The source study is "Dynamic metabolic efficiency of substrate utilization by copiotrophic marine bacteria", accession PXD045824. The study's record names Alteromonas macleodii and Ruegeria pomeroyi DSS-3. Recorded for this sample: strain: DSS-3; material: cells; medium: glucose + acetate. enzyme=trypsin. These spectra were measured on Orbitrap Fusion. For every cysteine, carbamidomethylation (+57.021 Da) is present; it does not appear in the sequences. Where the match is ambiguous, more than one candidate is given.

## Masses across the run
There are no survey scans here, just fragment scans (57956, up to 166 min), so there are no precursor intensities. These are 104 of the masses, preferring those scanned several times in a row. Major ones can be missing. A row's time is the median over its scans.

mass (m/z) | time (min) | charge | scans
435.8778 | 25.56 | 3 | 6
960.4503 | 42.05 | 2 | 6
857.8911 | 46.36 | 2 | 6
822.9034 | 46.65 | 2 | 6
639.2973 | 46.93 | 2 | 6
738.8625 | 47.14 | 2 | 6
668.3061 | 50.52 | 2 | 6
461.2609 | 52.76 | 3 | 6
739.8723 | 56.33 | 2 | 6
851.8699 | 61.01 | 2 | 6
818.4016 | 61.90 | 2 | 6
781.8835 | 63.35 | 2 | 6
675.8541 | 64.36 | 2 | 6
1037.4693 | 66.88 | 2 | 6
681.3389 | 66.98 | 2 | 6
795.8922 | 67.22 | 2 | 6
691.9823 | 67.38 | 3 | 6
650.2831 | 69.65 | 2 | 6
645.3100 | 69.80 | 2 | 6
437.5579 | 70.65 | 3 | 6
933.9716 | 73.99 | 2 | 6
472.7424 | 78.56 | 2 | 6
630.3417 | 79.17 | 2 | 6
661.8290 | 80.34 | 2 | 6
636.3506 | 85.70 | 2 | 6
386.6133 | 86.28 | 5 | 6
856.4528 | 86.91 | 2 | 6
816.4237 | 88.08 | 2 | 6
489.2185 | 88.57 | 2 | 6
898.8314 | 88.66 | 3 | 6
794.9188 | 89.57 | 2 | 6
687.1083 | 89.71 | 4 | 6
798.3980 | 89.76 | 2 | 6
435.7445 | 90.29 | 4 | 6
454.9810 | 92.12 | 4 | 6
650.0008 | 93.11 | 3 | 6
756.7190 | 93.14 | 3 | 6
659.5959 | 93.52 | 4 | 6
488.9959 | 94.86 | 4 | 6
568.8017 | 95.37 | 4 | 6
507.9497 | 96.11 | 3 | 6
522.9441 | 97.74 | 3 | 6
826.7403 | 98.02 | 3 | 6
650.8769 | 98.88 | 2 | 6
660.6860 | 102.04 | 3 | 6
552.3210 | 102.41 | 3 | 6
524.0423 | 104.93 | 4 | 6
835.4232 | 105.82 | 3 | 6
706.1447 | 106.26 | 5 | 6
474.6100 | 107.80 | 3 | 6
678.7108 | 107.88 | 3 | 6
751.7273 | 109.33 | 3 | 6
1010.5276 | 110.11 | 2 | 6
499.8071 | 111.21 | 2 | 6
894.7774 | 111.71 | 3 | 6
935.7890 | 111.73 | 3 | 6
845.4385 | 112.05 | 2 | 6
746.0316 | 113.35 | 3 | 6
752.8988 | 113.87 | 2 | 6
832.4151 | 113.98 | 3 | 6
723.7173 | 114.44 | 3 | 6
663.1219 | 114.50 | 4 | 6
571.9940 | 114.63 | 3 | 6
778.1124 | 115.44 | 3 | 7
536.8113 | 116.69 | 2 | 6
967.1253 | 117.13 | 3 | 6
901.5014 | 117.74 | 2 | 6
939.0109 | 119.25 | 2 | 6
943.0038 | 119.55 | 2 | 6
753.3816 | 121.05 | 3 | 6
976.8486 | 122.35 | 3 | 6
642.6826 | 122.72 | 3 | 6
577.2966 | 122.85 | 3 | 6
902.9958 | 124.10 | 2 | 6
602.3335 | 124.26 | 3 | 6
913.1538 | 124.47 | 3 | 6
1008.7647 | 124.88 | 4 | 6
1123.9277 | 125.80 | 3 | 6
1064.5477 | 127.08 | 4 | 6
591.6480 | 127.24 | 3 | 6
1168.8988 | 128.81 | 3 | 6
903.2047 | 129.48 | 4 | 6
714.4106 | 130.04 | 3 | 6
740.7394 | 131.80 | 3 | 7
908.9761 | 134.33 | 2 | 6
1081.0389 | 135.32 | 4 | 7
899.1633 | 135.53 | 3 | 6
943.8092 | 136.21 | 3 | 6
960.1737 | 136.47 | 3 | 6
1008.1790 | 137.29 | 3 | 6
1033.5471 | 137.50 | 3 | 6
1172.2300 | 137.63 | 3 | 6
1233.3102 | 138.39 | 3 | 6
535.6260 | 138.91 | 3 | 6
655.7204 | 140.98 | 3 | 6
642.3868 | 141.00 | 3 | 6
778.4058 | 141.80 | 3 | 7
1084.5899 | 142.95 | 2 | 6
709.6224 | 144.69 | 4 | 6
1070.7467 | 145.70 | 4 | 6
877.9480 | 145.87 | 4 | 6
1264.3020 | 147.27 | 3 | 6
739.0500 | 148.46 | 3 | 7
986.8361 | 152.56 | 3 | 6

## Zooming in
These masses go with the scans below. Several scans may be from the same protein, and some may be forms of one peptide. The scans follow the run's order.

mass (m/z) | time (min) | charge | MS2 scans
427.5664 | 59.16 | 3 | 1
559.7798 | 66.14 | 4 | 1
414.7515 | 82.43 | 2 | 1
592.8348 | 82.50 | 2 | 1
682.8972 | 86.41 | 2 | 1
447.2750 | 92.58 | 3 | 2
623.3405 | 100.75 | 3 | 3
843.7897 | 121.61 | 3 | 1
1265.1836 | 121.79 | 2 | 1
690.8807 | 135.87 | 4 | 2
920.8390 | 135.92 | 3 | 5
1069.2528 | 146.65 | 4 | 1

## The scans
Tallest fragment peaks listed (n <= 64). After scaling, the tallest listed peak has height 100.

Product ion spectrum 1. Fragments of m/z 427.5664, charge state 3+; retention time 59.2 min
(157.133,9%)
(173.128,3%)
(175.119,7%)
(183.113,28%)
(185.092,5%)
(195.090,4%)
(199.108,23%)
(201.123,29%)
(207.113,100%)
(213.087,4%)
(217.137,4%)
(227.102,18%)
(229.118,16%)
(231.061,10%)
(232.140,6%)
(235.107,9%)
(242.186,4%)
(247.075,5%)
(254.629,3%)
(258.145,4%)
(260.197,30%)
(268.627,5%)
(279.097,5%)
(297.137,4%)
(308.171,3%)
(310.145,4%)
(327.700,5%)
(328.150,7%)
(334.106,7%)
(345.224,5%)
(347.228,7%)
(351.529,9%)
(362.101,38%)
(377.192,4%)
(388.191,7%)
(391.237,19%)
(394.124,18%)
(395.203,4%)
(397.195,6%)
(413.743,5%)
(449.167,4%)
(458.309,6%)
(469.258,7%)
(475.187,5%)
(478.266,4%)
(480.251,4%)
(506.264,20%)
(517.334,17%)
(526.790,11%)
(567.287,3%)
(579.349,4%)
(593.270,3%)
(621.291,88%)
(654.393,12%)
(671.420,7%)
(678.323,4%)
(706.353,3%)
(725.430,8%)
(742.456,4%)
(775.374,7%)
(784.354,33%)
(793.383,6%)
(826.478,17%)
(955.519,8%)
Match: LDPETAHGLSIK
Confidence in the match: confident, 99%
Also possible: nothing close
Protein: Dihydroorotate dehydrogenase (quinone) (pyrD, Q5LPE1)
Interpreted peaks: 201.123 [a2]; 229.118 [b2]; 242.186 [y2-H2O]; 258.145 [internal GLS]; 260.197 [y2]; 308.171 [internal HGL]; 327.700 [y6 2+]; 328.150 [internal PET]; 347.228 [y3]; 351.529 [y10 3+]; 395.203 [internal HGLS]; 413.743 [y8 2+]; 469.258 [y9-H2O 2+]; 478.266 [y9 2+]; 517.334 [y5]; 526.790 [y10 2+]; 593.270 [internal PETAHG]; 654.393 [y6]; 725.430 [y7]; 826.478 [y8]; 955.519 [y9]
Probable co-eluting peptide: AYDDMLK, 2+, precursor 428.20. Ions: 235.107 [b2]; 391.237 [y3]; 506.264 [y4]; 621.291 [y5]; 784.354 [y6]

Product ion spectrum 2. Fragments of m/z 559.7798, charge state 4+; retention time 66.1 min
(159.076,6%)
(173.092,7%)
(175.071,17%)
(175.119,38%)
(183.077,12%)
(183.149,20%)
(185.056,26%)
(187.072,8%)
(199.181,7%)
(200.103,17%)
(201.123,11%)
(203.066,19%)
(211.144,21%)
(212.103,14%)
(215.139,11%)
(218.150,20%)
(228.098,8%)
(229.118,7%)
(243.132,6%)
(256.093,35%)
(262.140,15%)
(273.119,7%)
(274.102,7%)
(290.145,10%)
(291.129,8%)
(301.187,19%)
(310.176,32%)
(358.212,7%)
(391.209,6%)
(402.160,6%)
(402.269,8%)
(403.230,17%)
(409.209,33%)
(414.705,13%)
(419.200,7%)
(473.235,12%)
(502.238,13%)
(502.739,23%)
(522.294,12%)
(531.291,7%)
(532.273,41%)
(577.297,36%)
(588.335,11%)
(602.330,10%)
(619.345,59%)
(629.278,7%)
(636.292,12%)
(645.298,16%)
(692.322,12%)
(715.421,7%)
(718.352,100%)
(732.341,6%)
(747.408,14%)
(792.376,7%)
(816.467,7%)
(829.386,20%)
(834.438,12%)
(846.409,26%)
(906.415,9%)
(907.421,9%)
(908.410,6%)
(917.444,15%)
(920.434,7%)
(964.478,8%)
Match: EGLHSAHKDEAGGLSGAPLFDK
Confidence in the match: fairly confident, 90%
Also possible: nothing close
Protein: Dihydroorotate dehydrogenase (quinone) (pyrD, Q5LPE1)
Interpreted peaks: 159.076 [a2]; 187.072 [b2]; 262.140 [y2]; 310.176 [y5 2+]; 358.212 [internal PLF]; 409.209 [y3]; 419.200 [b4-H2O]; 522.294 [y4]; 531.291 [y11 2+]; 619.345 [y5]; 636.292 [b13-H2O 2+]; 645.298 [b13 2+]; 732.341 [b7]; 747.408 [y7]; 834.438 [y8]

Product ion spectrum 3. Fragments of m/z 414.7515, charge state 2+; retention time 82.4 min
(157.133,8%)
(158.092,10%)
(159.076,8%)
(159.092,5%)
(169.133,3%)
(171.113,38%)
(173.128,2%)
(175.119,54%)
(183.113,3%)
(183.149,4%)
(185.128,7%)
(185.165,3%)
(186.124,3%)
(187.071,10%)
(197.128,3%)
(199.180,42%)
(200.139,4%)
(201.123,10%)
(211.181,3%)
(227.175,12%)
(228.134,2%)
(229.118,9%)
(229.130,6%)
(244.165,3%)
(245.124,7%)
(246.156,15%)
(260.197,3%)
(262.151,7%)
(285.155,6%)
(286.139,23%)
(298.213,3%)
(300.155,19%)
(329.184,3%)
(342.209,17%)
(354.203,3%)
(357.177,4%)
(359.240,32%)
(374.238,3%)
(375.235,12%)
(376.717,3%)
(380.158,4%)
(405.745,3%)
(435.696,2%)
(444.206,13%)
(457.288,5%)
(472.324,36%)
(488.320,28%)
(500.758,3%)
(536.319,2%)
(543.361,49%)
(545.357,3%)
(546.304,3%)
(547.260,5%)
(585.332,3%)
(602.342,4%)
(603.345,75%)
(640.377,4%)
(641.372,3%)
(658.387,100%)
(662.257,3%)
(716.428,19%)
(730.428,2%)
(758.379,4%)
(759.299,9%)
Match: GLDALLAR
Confidence in the match: confident, 99%
Also possible: nothing close
Protein: Dihydroorotate dehydrogenase (quinone) (pyrD, Q5LPE1)
Interpreted peaks: 157.133 [internal AL-CO]; 158.092 [y1-NH3]; 159.076 [internal DA-CO]; 171.113 [b2]; 175.119 [y1]; 185.128 [internal AL]; 187.071 [internal DA]; 199.180 [internal LL-CO]; 201.123 [internal LD-CO]; 227.175 [internal LL]; 229.118 [internal LD]; 229.130 [y2-NH3]; 246.156 [y2]; 286.139 [b3]; 298.213 [internal ALL]; 300.155 [internal LDA]; 329.184 [a4]; 357.177 [b4]; 359.240 [y3]; 405.745 [p-H2O 2+]; 472.324 [y4]; 543.361 [y5]; 640.377 [y6-H2O]; 658.387 [y6]

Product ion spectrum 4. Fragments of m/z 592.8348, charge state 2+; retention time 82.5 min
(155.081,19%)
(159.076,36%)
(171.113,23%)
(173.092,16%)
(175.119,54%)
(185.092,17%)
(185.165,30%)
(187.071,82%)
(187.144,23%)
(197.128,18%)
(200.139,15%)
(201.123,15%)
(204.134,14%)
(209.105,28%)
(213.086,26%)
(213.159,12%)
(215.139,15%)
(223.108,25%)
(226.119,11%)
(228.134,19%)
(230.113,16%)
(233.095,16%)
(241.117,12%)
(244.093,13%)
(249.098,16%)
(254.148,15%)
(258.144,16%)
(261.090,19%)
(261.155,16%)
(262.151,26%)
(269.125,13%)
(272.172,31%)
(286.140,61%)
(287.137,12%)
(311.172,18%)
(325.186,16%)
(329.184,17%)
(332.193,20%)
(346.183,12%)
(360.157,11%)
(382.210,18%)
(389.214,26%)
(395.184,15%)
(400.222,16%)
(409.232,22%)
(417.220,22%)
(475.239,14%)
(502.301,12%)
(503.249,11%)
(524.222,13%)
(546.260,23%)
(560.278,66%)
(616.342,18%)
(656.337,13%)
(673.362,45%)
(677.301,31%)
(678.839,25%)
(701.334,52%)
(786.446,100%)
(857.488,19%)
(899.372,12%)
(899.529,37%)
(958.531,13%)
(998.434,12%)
Match: DAVIGLNLGANK
Confidence in the match: confident, 98%
Also possible: nothing close
Protein: Dihydroorotate dehydrogenase (quinone) (pyrD, Q5LPE1)
Interpreted peaks: 159.076 [a2]; 187.071 [b2]; 258.144 [a3]; 261.155 [y2]; 286.140 [b3]; 332.193 [y3]; 389.214 [y4]; 502.301 [y5]; 616.342 [y6]; 786.446 [y8]; 899.529 [y9]
Probable co-eluting peptide: EMVIVTGGGPGVMEAGNR, 3+, precursor 591.96. Ions: 175.119 [y1]; 261.090 [b2]; 346.183 [y3]; 360.157 [b3]; 417.220 [y4]; 546.260 [y5]; 673.362 [b6]; 677.301 [y6]

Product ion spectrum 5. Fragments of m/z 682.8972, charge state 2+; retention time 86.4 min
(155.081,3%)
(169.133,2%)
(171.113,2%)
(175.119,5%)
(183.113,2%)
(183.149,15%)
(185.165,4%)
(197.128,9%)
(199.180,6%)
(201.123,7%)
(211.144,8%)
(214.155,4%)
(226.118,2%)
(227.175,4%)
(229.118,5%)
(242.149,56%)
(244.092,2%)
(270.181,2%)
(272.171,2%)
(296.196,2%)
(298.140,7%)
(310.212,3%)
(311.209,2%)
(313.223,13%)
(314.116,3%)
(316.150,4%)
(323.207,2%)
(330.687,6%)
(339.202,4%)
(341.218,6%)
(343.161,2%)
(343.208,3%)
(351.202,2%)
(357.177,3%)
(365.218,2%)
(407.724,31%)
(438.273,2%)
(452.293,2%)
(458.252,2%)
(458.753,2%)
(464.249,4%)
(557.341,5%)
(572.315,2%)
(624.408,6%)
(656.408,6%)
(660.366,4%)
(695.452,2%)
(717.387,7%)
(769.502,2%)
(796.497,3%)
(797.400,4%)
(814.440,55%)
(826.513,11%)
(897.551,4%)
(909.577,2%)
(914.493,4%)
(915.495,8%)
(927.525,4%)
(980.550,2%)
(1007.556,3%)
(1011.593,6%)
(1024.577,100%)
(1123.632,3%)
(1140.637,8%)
Match: AGLVPLPGPVTSTR
Confidence in the match: confident, 99%
Also possible: nothing close
Protein: Dihydroorotate dehydrogenase (quinone) (pyrD, Q5LPE1)
Interpreted peaks: 155.081 [internal PG]; 169.133 [internal VP-CO]; 175.119 [y1]; 183.113 [internal VT-H2O]; 183.149 [internal PL-CO]; 197.128 [internal VP]; 201.123 [internal VT]; 211.144 [internal PL]; 214.155 [a3]; 242.149 [b3]; 270.181 [internal GLV]; 310.212 [internal LVP]; 313.223 [a4]; 323.207 [b4-H2O]; 341.218 [b4]; 351.202 [internal PGPV]; 365.218 [internal PLPG]; 407.724 [y8 2+]; 438.273 [b5]; 464.249 [y4]; 660.366 [y6]; 717.387 [y7]; 814.440 [y8]; 927.525 [y9]; 1007.556 [y10-NH3]; 1024.577 [y10]
Probable co-eluting peptide: IGADVITAPPAVIK, 2+, precursor 682.91. Ions: 171.113 [b2]; 357.177 [b4]; 624.408 [y6]; 796.497 [y8]; 909.577 [y9]

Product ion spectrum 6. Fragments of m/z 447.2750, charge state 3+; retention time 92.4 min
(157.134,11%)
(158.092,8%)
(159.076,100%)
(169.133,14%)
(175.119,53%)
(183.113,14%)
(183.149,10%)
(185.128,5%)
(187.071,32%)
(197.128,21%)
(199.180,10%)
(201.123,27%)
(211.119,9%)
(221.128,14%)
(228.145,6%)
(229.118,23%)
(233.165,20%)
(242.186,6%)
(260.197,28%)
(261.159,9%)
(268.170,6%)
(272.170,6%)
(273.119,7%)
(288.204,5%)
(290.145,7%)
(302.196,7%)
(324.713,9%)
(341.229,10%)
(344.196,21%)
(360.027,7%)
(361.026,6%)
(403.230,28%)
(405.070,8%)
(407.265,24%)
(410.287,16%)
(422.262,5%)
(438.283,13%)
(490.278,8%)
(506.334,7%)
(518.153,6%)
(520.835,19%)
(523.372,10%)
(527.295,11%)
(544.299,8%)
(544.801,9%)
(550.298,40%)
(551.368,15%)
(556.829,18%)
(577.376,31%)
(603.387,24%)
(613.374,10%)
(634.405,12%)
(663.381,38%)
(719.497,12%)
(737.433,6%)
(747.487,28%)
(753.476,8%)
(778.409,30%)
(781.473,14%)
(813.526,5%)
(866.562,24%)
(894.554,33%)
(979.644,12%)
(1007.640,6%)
Match: DALARPIPVFLK
Confidence in the match: confident, 99%
Also possible: nothing close
Protein: Dihydroorotate dehydrogenase (quinone) (pyrD, Q5LPE1)
Interpreted peaks: 159.076 [a2]; 187.071 [b2]; 242.186 [y2-H2O]; 260.197 [y2]; 302.196 [y5 2+]; 341.229 [internal LAR]; 344.196 [internal PVF]; 407.265 [y3]; 438.283 [internal LARP]; 506.334 [y4]; 520.835 [y9 2+]; 527.295 [b5]; 577.376 [y10 2+]; 603.387 [y5]; 737.433 [b7]; 813.526 [y7]
Probable co-eluting peptide: LDLFIDR, 2+, precursor 446.25. Ions: 175.119 [y1]; 229.118 [b2]; 290.145 [y2]; 403.230 [y3]; 550.298 [y4]; 663.381 [y5]; 778.409 [y6]

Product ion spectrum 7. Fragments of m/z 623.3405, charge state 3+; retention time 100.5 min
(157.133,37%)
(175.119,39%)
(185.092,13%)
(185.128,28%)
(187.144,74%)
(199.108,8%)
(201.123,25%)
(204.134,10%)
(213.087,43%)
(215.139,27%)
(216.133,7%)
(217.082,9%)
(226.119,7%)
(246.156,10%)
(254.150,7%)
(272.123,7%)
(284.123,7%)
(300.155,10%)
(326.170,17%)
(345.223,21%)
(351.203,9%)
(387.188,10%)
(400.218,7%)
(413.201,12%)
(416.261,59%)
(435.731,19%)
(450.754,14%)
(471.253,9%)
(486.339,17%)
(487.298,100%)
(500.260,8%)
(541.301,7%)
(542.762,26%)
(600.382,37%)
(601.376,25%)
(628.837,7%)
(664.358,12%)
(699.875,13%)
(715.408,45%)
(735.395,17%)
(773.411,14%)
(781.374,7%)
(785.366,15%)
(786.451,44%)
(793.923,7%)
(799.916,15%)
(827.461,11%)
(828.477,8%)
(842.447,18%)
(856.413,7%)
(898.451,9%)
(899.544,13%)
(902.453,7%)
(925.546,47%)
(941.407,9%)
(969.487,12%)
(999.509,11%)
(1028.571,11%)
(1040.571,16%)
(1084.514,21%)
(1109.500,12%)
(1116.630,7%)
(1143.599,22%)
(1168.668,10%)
Match: IAPDLSKDEIADIAAVAR
Confidence in the match: confident, 99%
Also possible: nothing close
Protein: Dihydroorotate dehydrogenase (quinone) (pyrD, Q5LPE1)
Interpreted peaks: 157.133 [a2]; 175.119 [y1]; 185.092 [internal PD-CO]; 185.128 [b2]; 201.123 [internal LS]; 213.087 [internal PD]; 216.133 [internal SK]; 246.156 [y2]; 284.123 [internal APD]; 300.155 [internal IAD]; 326.170 [internal PDL]; 345.223 [y3]; 413.201 [internal PDLS]; 416.261 [y4]; 487.298 [y5]; 541.301 [internal PDLSK]; 600.382 [y6]; 715.408 [y7]; 786.451 [y8]; 793.923 [y15 2+]; 842.447 [y16 2+]; 969.487 [b9]; 1028.571 [y10]; 1143.599 [y11]

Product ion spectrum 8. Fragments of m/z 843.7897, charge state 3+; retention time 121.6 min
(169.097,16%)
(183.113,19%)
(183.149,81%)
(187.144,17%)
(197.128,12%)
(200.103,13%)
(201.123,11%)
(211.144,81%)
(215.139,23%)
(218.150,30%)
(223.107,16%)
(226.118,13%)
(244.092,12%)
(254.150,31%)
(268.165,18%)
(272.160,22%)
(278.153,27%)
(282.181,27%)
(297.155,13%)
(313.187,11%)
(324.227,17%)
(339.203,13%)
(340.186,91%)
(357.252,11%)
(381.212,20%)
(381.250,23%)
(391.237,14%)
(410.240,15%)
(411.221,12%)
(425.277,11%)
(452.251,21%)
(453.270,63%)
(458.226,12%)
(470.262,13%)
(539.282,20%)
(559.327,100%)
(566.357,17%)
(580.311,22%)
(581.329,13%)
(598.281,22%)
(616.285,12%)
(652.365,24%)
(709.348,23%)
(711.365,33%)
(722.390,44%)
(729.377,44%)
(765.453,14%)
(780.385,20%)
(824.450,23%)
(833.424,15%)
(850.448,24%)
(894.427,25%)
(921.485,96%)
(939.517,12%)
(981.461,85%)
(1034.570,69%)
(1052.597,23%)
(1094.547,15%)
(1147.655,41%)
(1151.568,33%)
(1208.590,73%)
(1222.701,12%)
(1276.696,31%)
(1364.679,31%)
Match: LSALTDGAIPLIGVGGISNAEQAYAK
Confidence in the match: confident, 99%
Also possible: nothing close
Protein: Dihydroorotate dehydrogenase (quinone) (pyrD, Q5LPE1)
Interpreted peaks: 183.113 [b2-H2O]; 201.123 [b2]; 218.150 [y2]; 244.092 [internal DGA]; 254.150 [b3-H2O]; 272.160 [b3]; 282.181 [internal AIP]; 324.227 [internal IPL]; 339.203 [internal GAIP]; 381.212 [y3]; 381.250 [internal PLIG]; 452.251 [y4]; 580.311 [y5]; 709.348 [y6]; 711.365 [b8-H2O]; 729.377 [b8]; 780.385 [y7]; 824.450 [b9-H2O]; 894.427 [y8]; 939.517 [b10]; 981.461 [y9]; 1052.597 [b11]; 1094.547 [y10]; 1151.568 [y11]; 1208.590 [y12]; 1222.701 [b13]; 1364.679 [y14]

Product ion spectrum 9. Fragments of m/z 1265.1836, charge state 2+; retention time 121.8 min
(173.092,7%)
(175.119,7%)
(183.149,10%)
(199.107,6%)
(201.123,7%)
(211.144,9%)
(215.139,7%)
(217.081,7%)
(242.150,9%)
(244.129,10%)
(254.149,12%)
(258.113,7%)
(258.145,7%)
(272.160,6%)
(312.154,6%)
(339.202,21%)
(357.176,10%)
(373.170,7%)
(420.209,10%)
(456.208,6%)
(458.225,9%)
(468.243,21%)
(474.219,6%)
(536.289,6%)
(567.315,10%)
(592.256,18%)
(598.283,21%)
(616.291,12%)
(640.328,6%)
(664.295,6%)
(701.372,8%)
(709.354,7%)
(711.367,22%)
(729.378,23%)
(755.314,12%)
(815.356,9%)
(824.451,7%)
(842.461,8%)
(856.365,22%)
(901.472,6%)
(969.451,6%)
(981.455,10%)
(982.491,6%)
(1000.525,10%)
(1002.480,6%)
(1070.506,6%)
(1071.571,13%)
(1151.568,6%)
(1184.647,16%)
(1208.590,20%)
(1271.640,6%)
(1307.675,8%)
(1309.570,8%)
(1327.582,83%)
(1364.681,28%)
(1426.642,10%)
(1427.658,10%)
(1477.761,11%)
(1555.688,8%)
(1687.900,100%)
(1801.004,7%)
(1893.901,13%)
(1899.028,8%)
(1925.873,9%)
Same neutral mass as scan 8, at another charge and at about the same time. Shared peaks include scan 8's b2, b3, b8, y6, y9, y11, y12 and y14.
Match: LSALTDGAIPLIGVGGISNAEQAYAK
Confidence in the match: fairly confident, 90%
Also possible: nothing close
Protein: Dihydroorotate dehydrogenase (quinone) (pyrD, Q5LPE1)
Interpreted peaks: 201.123 [b2]; 242.150 [internal GAI]; 254.149 [b3-H2O]; 258.145 [internal GIS]; 272.160 [b3]; 339.202 [internal GAIP]; 357.176 [internal DGAI]; 640.328 [b7-H2O]; 709.354 [y6]; 711.367 [b8-H2O]; 729.378 [b8]; 824.451 [b9-H2O]; 842.461 [b9]; 981.455 [y9]; 1151.568 [y11]; 1208.590 [y12]; 1364.681 [y14]; 1477.761 [y15]; 1687.900 [y17]

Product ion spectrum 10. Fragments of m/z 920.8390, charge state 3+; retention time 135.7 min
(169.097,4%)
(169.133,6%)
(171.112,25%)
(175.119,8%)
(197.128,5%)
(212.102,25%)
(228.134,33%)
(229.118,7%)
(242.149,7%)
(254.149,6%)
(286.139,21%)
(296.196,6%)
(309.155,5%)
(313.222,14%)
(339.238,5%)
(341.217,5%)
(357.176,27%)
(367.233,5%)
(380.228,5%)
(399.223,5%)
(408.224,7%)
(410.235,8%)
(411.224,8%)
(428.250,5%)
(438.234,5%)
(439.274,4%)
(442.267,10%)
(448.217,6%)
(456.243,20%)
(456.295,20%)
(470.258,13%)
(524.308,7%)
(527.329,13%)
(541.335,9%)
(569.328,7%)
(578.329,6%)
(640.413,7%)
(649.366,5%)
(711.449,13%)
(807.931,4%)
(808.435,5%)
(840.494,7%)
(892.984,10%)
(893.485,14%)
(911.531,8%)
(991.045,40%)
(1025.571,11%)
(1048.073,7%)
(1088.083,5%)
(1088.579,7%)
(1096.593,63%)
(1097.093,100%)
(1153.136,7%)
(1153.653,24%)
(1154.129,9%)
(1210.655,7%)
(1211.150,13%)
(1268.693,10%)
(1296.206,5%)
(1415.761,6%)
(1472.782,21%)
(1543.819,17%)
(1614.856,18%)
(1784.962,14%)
Match: VAGLDLPNPVGLAAGFDKNAEALAPLAR
Confidence in the match: confident, 99%
Also possible: nothing close
Protein: Dihydroorotate dehydrogenase (quinone) (pyrD, Q5LPE1)
Interpreted peaks: 169.097 [internal AP]; 169.133 [internal PV-CO]; 171.112 [b2]; 175.119 [y1]; 197.128 [internal PV]; 212.102 [internal PN]; 228.134 [b3]; 229.118 [internal LD]; 242.149 [internal AGL]; 254.149 [internal PVG]; 286.139 [internal GLD]; 309.155 [internal PNP]; 313.222 [a4]; 341.217 [b4]; 357.176 [internal AGLD]; 367.233 [internal PVGL]; 399.223 [internal GLDL]; 408.224 [internal PNPV]; 428.250 [a5]; 438.234 [b5-H2O]; 448.217 [internal GFDK]; 456.243 [b5]; 456.295 [y4]; 527.329 [y5]; 541.335 [a6]; 569.328 [b6]; 578.329 [internal PNPVGL]; 640.413 [y6]; 711.449 [y7]; 807.931 [y16 2+]; 808.435 [y16 2+ isotope]; 840.494 [y8]; 892.984 [y18 2+]; 893.485 [y18 2+ isotope]; 911.531 [y9]; 991.045 [y20 2+]; 1025.571 [y10]; 1048.073 [y21 2+]; 1088.083 [y22-NH3 2+]; 1088.579 [y22-NH3 2+ isotope]; 1096.593 [y22 2+]; 1097.093 [y22 2+ isotope]; 1210.655 [y24 2+]; 1211.150 [y24 2+ isotope]; 1268.693 [y12]; 1415.761 [y13]; 1472.782 [y14]; 1543.819 [y15]; 1614.856 [y16]; 1784.962 [y18]

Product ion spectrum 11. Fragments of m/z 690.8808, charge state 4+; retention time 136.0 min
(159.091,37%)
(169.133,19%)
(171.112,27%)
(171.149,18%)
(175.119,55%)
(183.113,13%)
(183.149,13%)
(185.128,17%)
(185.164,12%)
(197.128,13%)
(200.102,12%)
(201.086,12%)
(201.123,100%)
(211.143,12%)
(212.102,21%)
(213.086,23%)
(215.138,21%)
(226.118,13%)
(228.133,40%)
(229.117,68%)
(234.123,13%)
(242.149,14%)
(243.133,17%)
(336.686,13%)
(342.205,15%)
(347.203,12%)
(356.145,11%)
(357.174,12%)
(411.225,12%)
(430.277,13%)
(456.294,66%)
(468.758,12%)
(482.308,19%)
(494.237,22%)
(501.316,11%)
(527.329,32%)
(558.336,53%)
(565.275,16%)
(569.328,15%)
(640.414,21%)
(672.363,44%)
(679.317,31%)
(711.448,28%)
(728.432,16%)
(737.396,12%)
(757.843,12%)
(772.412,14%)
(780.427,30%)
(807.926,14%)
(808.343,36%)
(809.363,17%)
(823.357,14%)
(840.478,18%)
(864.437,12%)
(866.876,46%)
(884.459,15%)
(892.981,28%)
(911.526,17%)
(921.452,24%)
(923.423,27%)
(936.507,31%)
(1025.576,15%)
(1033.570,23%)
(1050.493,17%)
The same neutral mass as scan 10, at another charge and at about the same time. Recurring here: that scan's y5, y6, y7, y8, y9, y10, y16 2+ and y18 2+.
Match: VAGLDLPNPVGLAAGFDKNAEALAPLAR
Confidence in the match: confident, 99%
Also possible: nothing close
Protein: Dihydroorotate dehydrogenase (quinone) (pyrD, Q5LPE1)
Interpreted peaks: 171.112 [b2]; 175.119 [y1]; 200.102 [internal AAG]; 228.133 [b3]; 242.149 [internal AGL]; 357.174 [internal AGLD]; 456.294 [y4]; 527.329 [y5]; 569.328 [b6]; 640.414 [y6]; 711.448 [y7]; 772.412 [y15 2+]; 780.427 [b8]; 807.926 [y16 2+]; 840.478 [y8]; 884.459 [y18-NH3 2+]; 892.981 [y18 2+]; 911.526 [y9]; 1025.576 [y10]; 1033.570 [b11]

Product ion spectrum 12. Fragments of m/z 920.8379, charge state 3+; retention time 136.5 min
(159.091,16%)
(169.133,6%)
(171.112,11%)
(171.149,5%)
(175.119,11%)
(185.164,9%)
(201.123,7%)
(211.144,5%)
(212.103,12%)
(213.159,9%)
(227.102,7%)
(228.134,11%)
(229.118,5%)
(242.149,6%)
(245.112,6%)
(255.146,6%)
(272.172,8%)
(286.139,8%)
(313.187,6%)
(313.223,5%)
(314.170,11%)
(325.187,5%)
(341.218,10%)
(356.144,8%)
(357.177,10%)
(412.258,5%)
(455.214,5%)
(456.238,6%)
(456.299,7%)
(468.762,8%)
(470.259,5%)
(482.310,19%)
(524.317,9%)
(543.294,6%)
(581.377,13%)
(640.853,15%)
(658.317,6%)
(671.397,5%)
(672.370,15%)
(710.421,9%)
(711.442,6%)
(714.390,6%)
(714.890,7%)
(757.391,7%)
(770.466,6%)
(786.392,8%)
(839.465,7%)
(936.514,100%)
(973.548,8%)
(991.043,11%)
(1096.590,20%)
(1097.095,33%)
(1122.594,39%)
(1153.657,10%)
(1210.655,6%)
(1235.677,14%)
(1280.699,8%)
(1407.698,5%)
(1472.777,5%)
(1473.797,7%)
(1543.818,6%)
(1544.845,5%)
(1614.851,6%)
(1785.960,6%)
The same neutral mass as scan 11, at another charge and at about the same time. Shared peaks include that scan's b2, b3, y1 and y7.
Match: VAGLDLPNPVGLAAGFDKNAEALAPLAR
Confidence in the match: fairly confident, 90%
Also possible: nothing close
Protein: Dihydroorotate dehydrogenase (quinone) (pyrD, Q5LPE1)
Interpreted peaks: 171.112 [b2]; 175.119 [y1]; 228.134 [b3]; 313.223 [a4]; 341.218 [b4]; 456.238 [b5]; 711.442 [y7]; 991.043 [y20 2+]; 1096.590 [y22 2+]; 1097.095 [y22 2+ isotope]; 1153.657 [y11]; 1210.655 [y24 2+]; 1472.777 [y14]; 1543.818 [y15]; 1614.851 [y16]
Probable co-eluting peptide: VLQAMDVKGPAVAFVLWPEEVPLPR, 3+, precursor 921.18. Ions: 213.159 [b2]; 272.172 [y2]; 482.310 [y4]; 543.294 [b5]; 581.377 [y5]; 658.317 [b6]; 710.421 [y6]; 757.391 [b7]; 839.465 [y7]; 936.514 [y8]; 1122.594 [y9]; 1235.677 [y10]; 1280.699 [b13]

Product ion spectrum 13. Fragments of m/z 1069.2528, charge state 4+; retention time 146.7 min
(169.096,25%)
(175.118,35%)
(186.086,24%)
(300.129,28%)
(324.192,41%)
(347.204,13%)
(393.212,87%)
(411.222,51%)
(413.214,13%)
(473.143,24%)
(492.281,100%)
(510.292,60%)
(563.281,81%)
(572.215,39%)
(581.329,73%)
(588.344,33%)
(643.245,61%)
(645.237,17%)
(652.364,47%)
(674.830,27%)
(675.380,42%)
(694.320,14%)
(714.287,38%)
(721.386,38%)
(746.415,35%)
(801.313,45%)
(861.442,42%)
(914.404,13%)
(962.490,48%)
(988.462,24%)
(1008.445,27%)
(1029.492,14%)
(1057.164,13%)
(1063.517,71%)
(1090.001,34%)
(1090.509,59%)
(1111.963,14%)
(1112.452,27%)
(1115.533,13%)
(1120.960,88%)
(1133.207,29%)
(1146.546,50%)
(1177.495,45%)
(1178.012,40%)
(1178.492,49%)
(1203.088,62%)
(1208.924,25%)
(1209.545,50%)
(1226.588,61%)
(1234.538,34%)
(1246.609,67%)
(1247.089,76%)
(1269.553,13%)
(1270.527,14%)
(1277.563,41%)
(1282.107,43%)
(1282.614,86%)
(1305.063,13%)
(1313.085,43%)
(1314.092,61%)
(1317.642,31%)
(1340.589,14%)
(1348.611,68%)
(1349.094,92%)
Match: unassigned
Seems to contain ions of: ANNISYEPVPIETNAEAQQQYLAGACDVYTTDASGLAATR, 4+, precursor 1069.00. Ions: 175.118 [y1]; 186.086 [b2]; 300.129 [b3]; 347.204 [y3]; 413.214 [b4]; 588.344 [y6]; 675.380 [y7]; 746.415 [y8]; 861.442 [y9]; 962.490 [y10]

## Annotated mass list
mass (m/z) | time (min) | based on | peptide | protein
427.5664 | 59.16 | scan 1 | LDPETAHGLSIK | pyrD
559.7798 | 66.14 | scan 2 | EGLHSAHKDEAGGLSGAPLFDK | pyrD
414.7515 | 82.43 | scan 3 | GLDALLAR | pyrD
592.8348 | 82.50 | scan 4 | DAVIGLNLGANK | pyrD
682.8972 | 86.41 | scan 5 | AGLVPLPGPVTSTR | pyrD
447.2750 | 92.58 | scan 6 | DALARPIPVFLK | pyrD
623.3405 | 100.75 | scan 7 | IAPDLSKDEIADIAAVAR | pyrD
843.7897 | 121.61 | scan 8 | LSALTDGAIPLIGVGGISNAEQAYAK | pyrD
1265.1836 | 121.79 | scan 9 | LSALTDGAIPLIGVGGISNAEQAYAK | pyrD
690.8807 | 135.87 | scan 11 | VAGLDLPNPVGLAAGFDKNAEALAPLAR | pyrD
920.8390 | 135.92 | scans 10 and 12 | VAGLDLPNPVGLAAGFDKNAEALAPLAR | pyrD
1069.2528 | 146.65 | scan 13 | unassigned | -

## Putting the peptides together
- Scans 1, 2, 3, 4, 5, 6, 7, 8, 9, 10, 11 and 12: 9 peptides of Dihydroorotate dehydrogenase (quinone) (pyrD, Q5LPE1). These scans cover residues 13-24, 28-41, 46-73, 130-141, 197-226, 243-264, 272-297 and 325-332 of its 350 residues.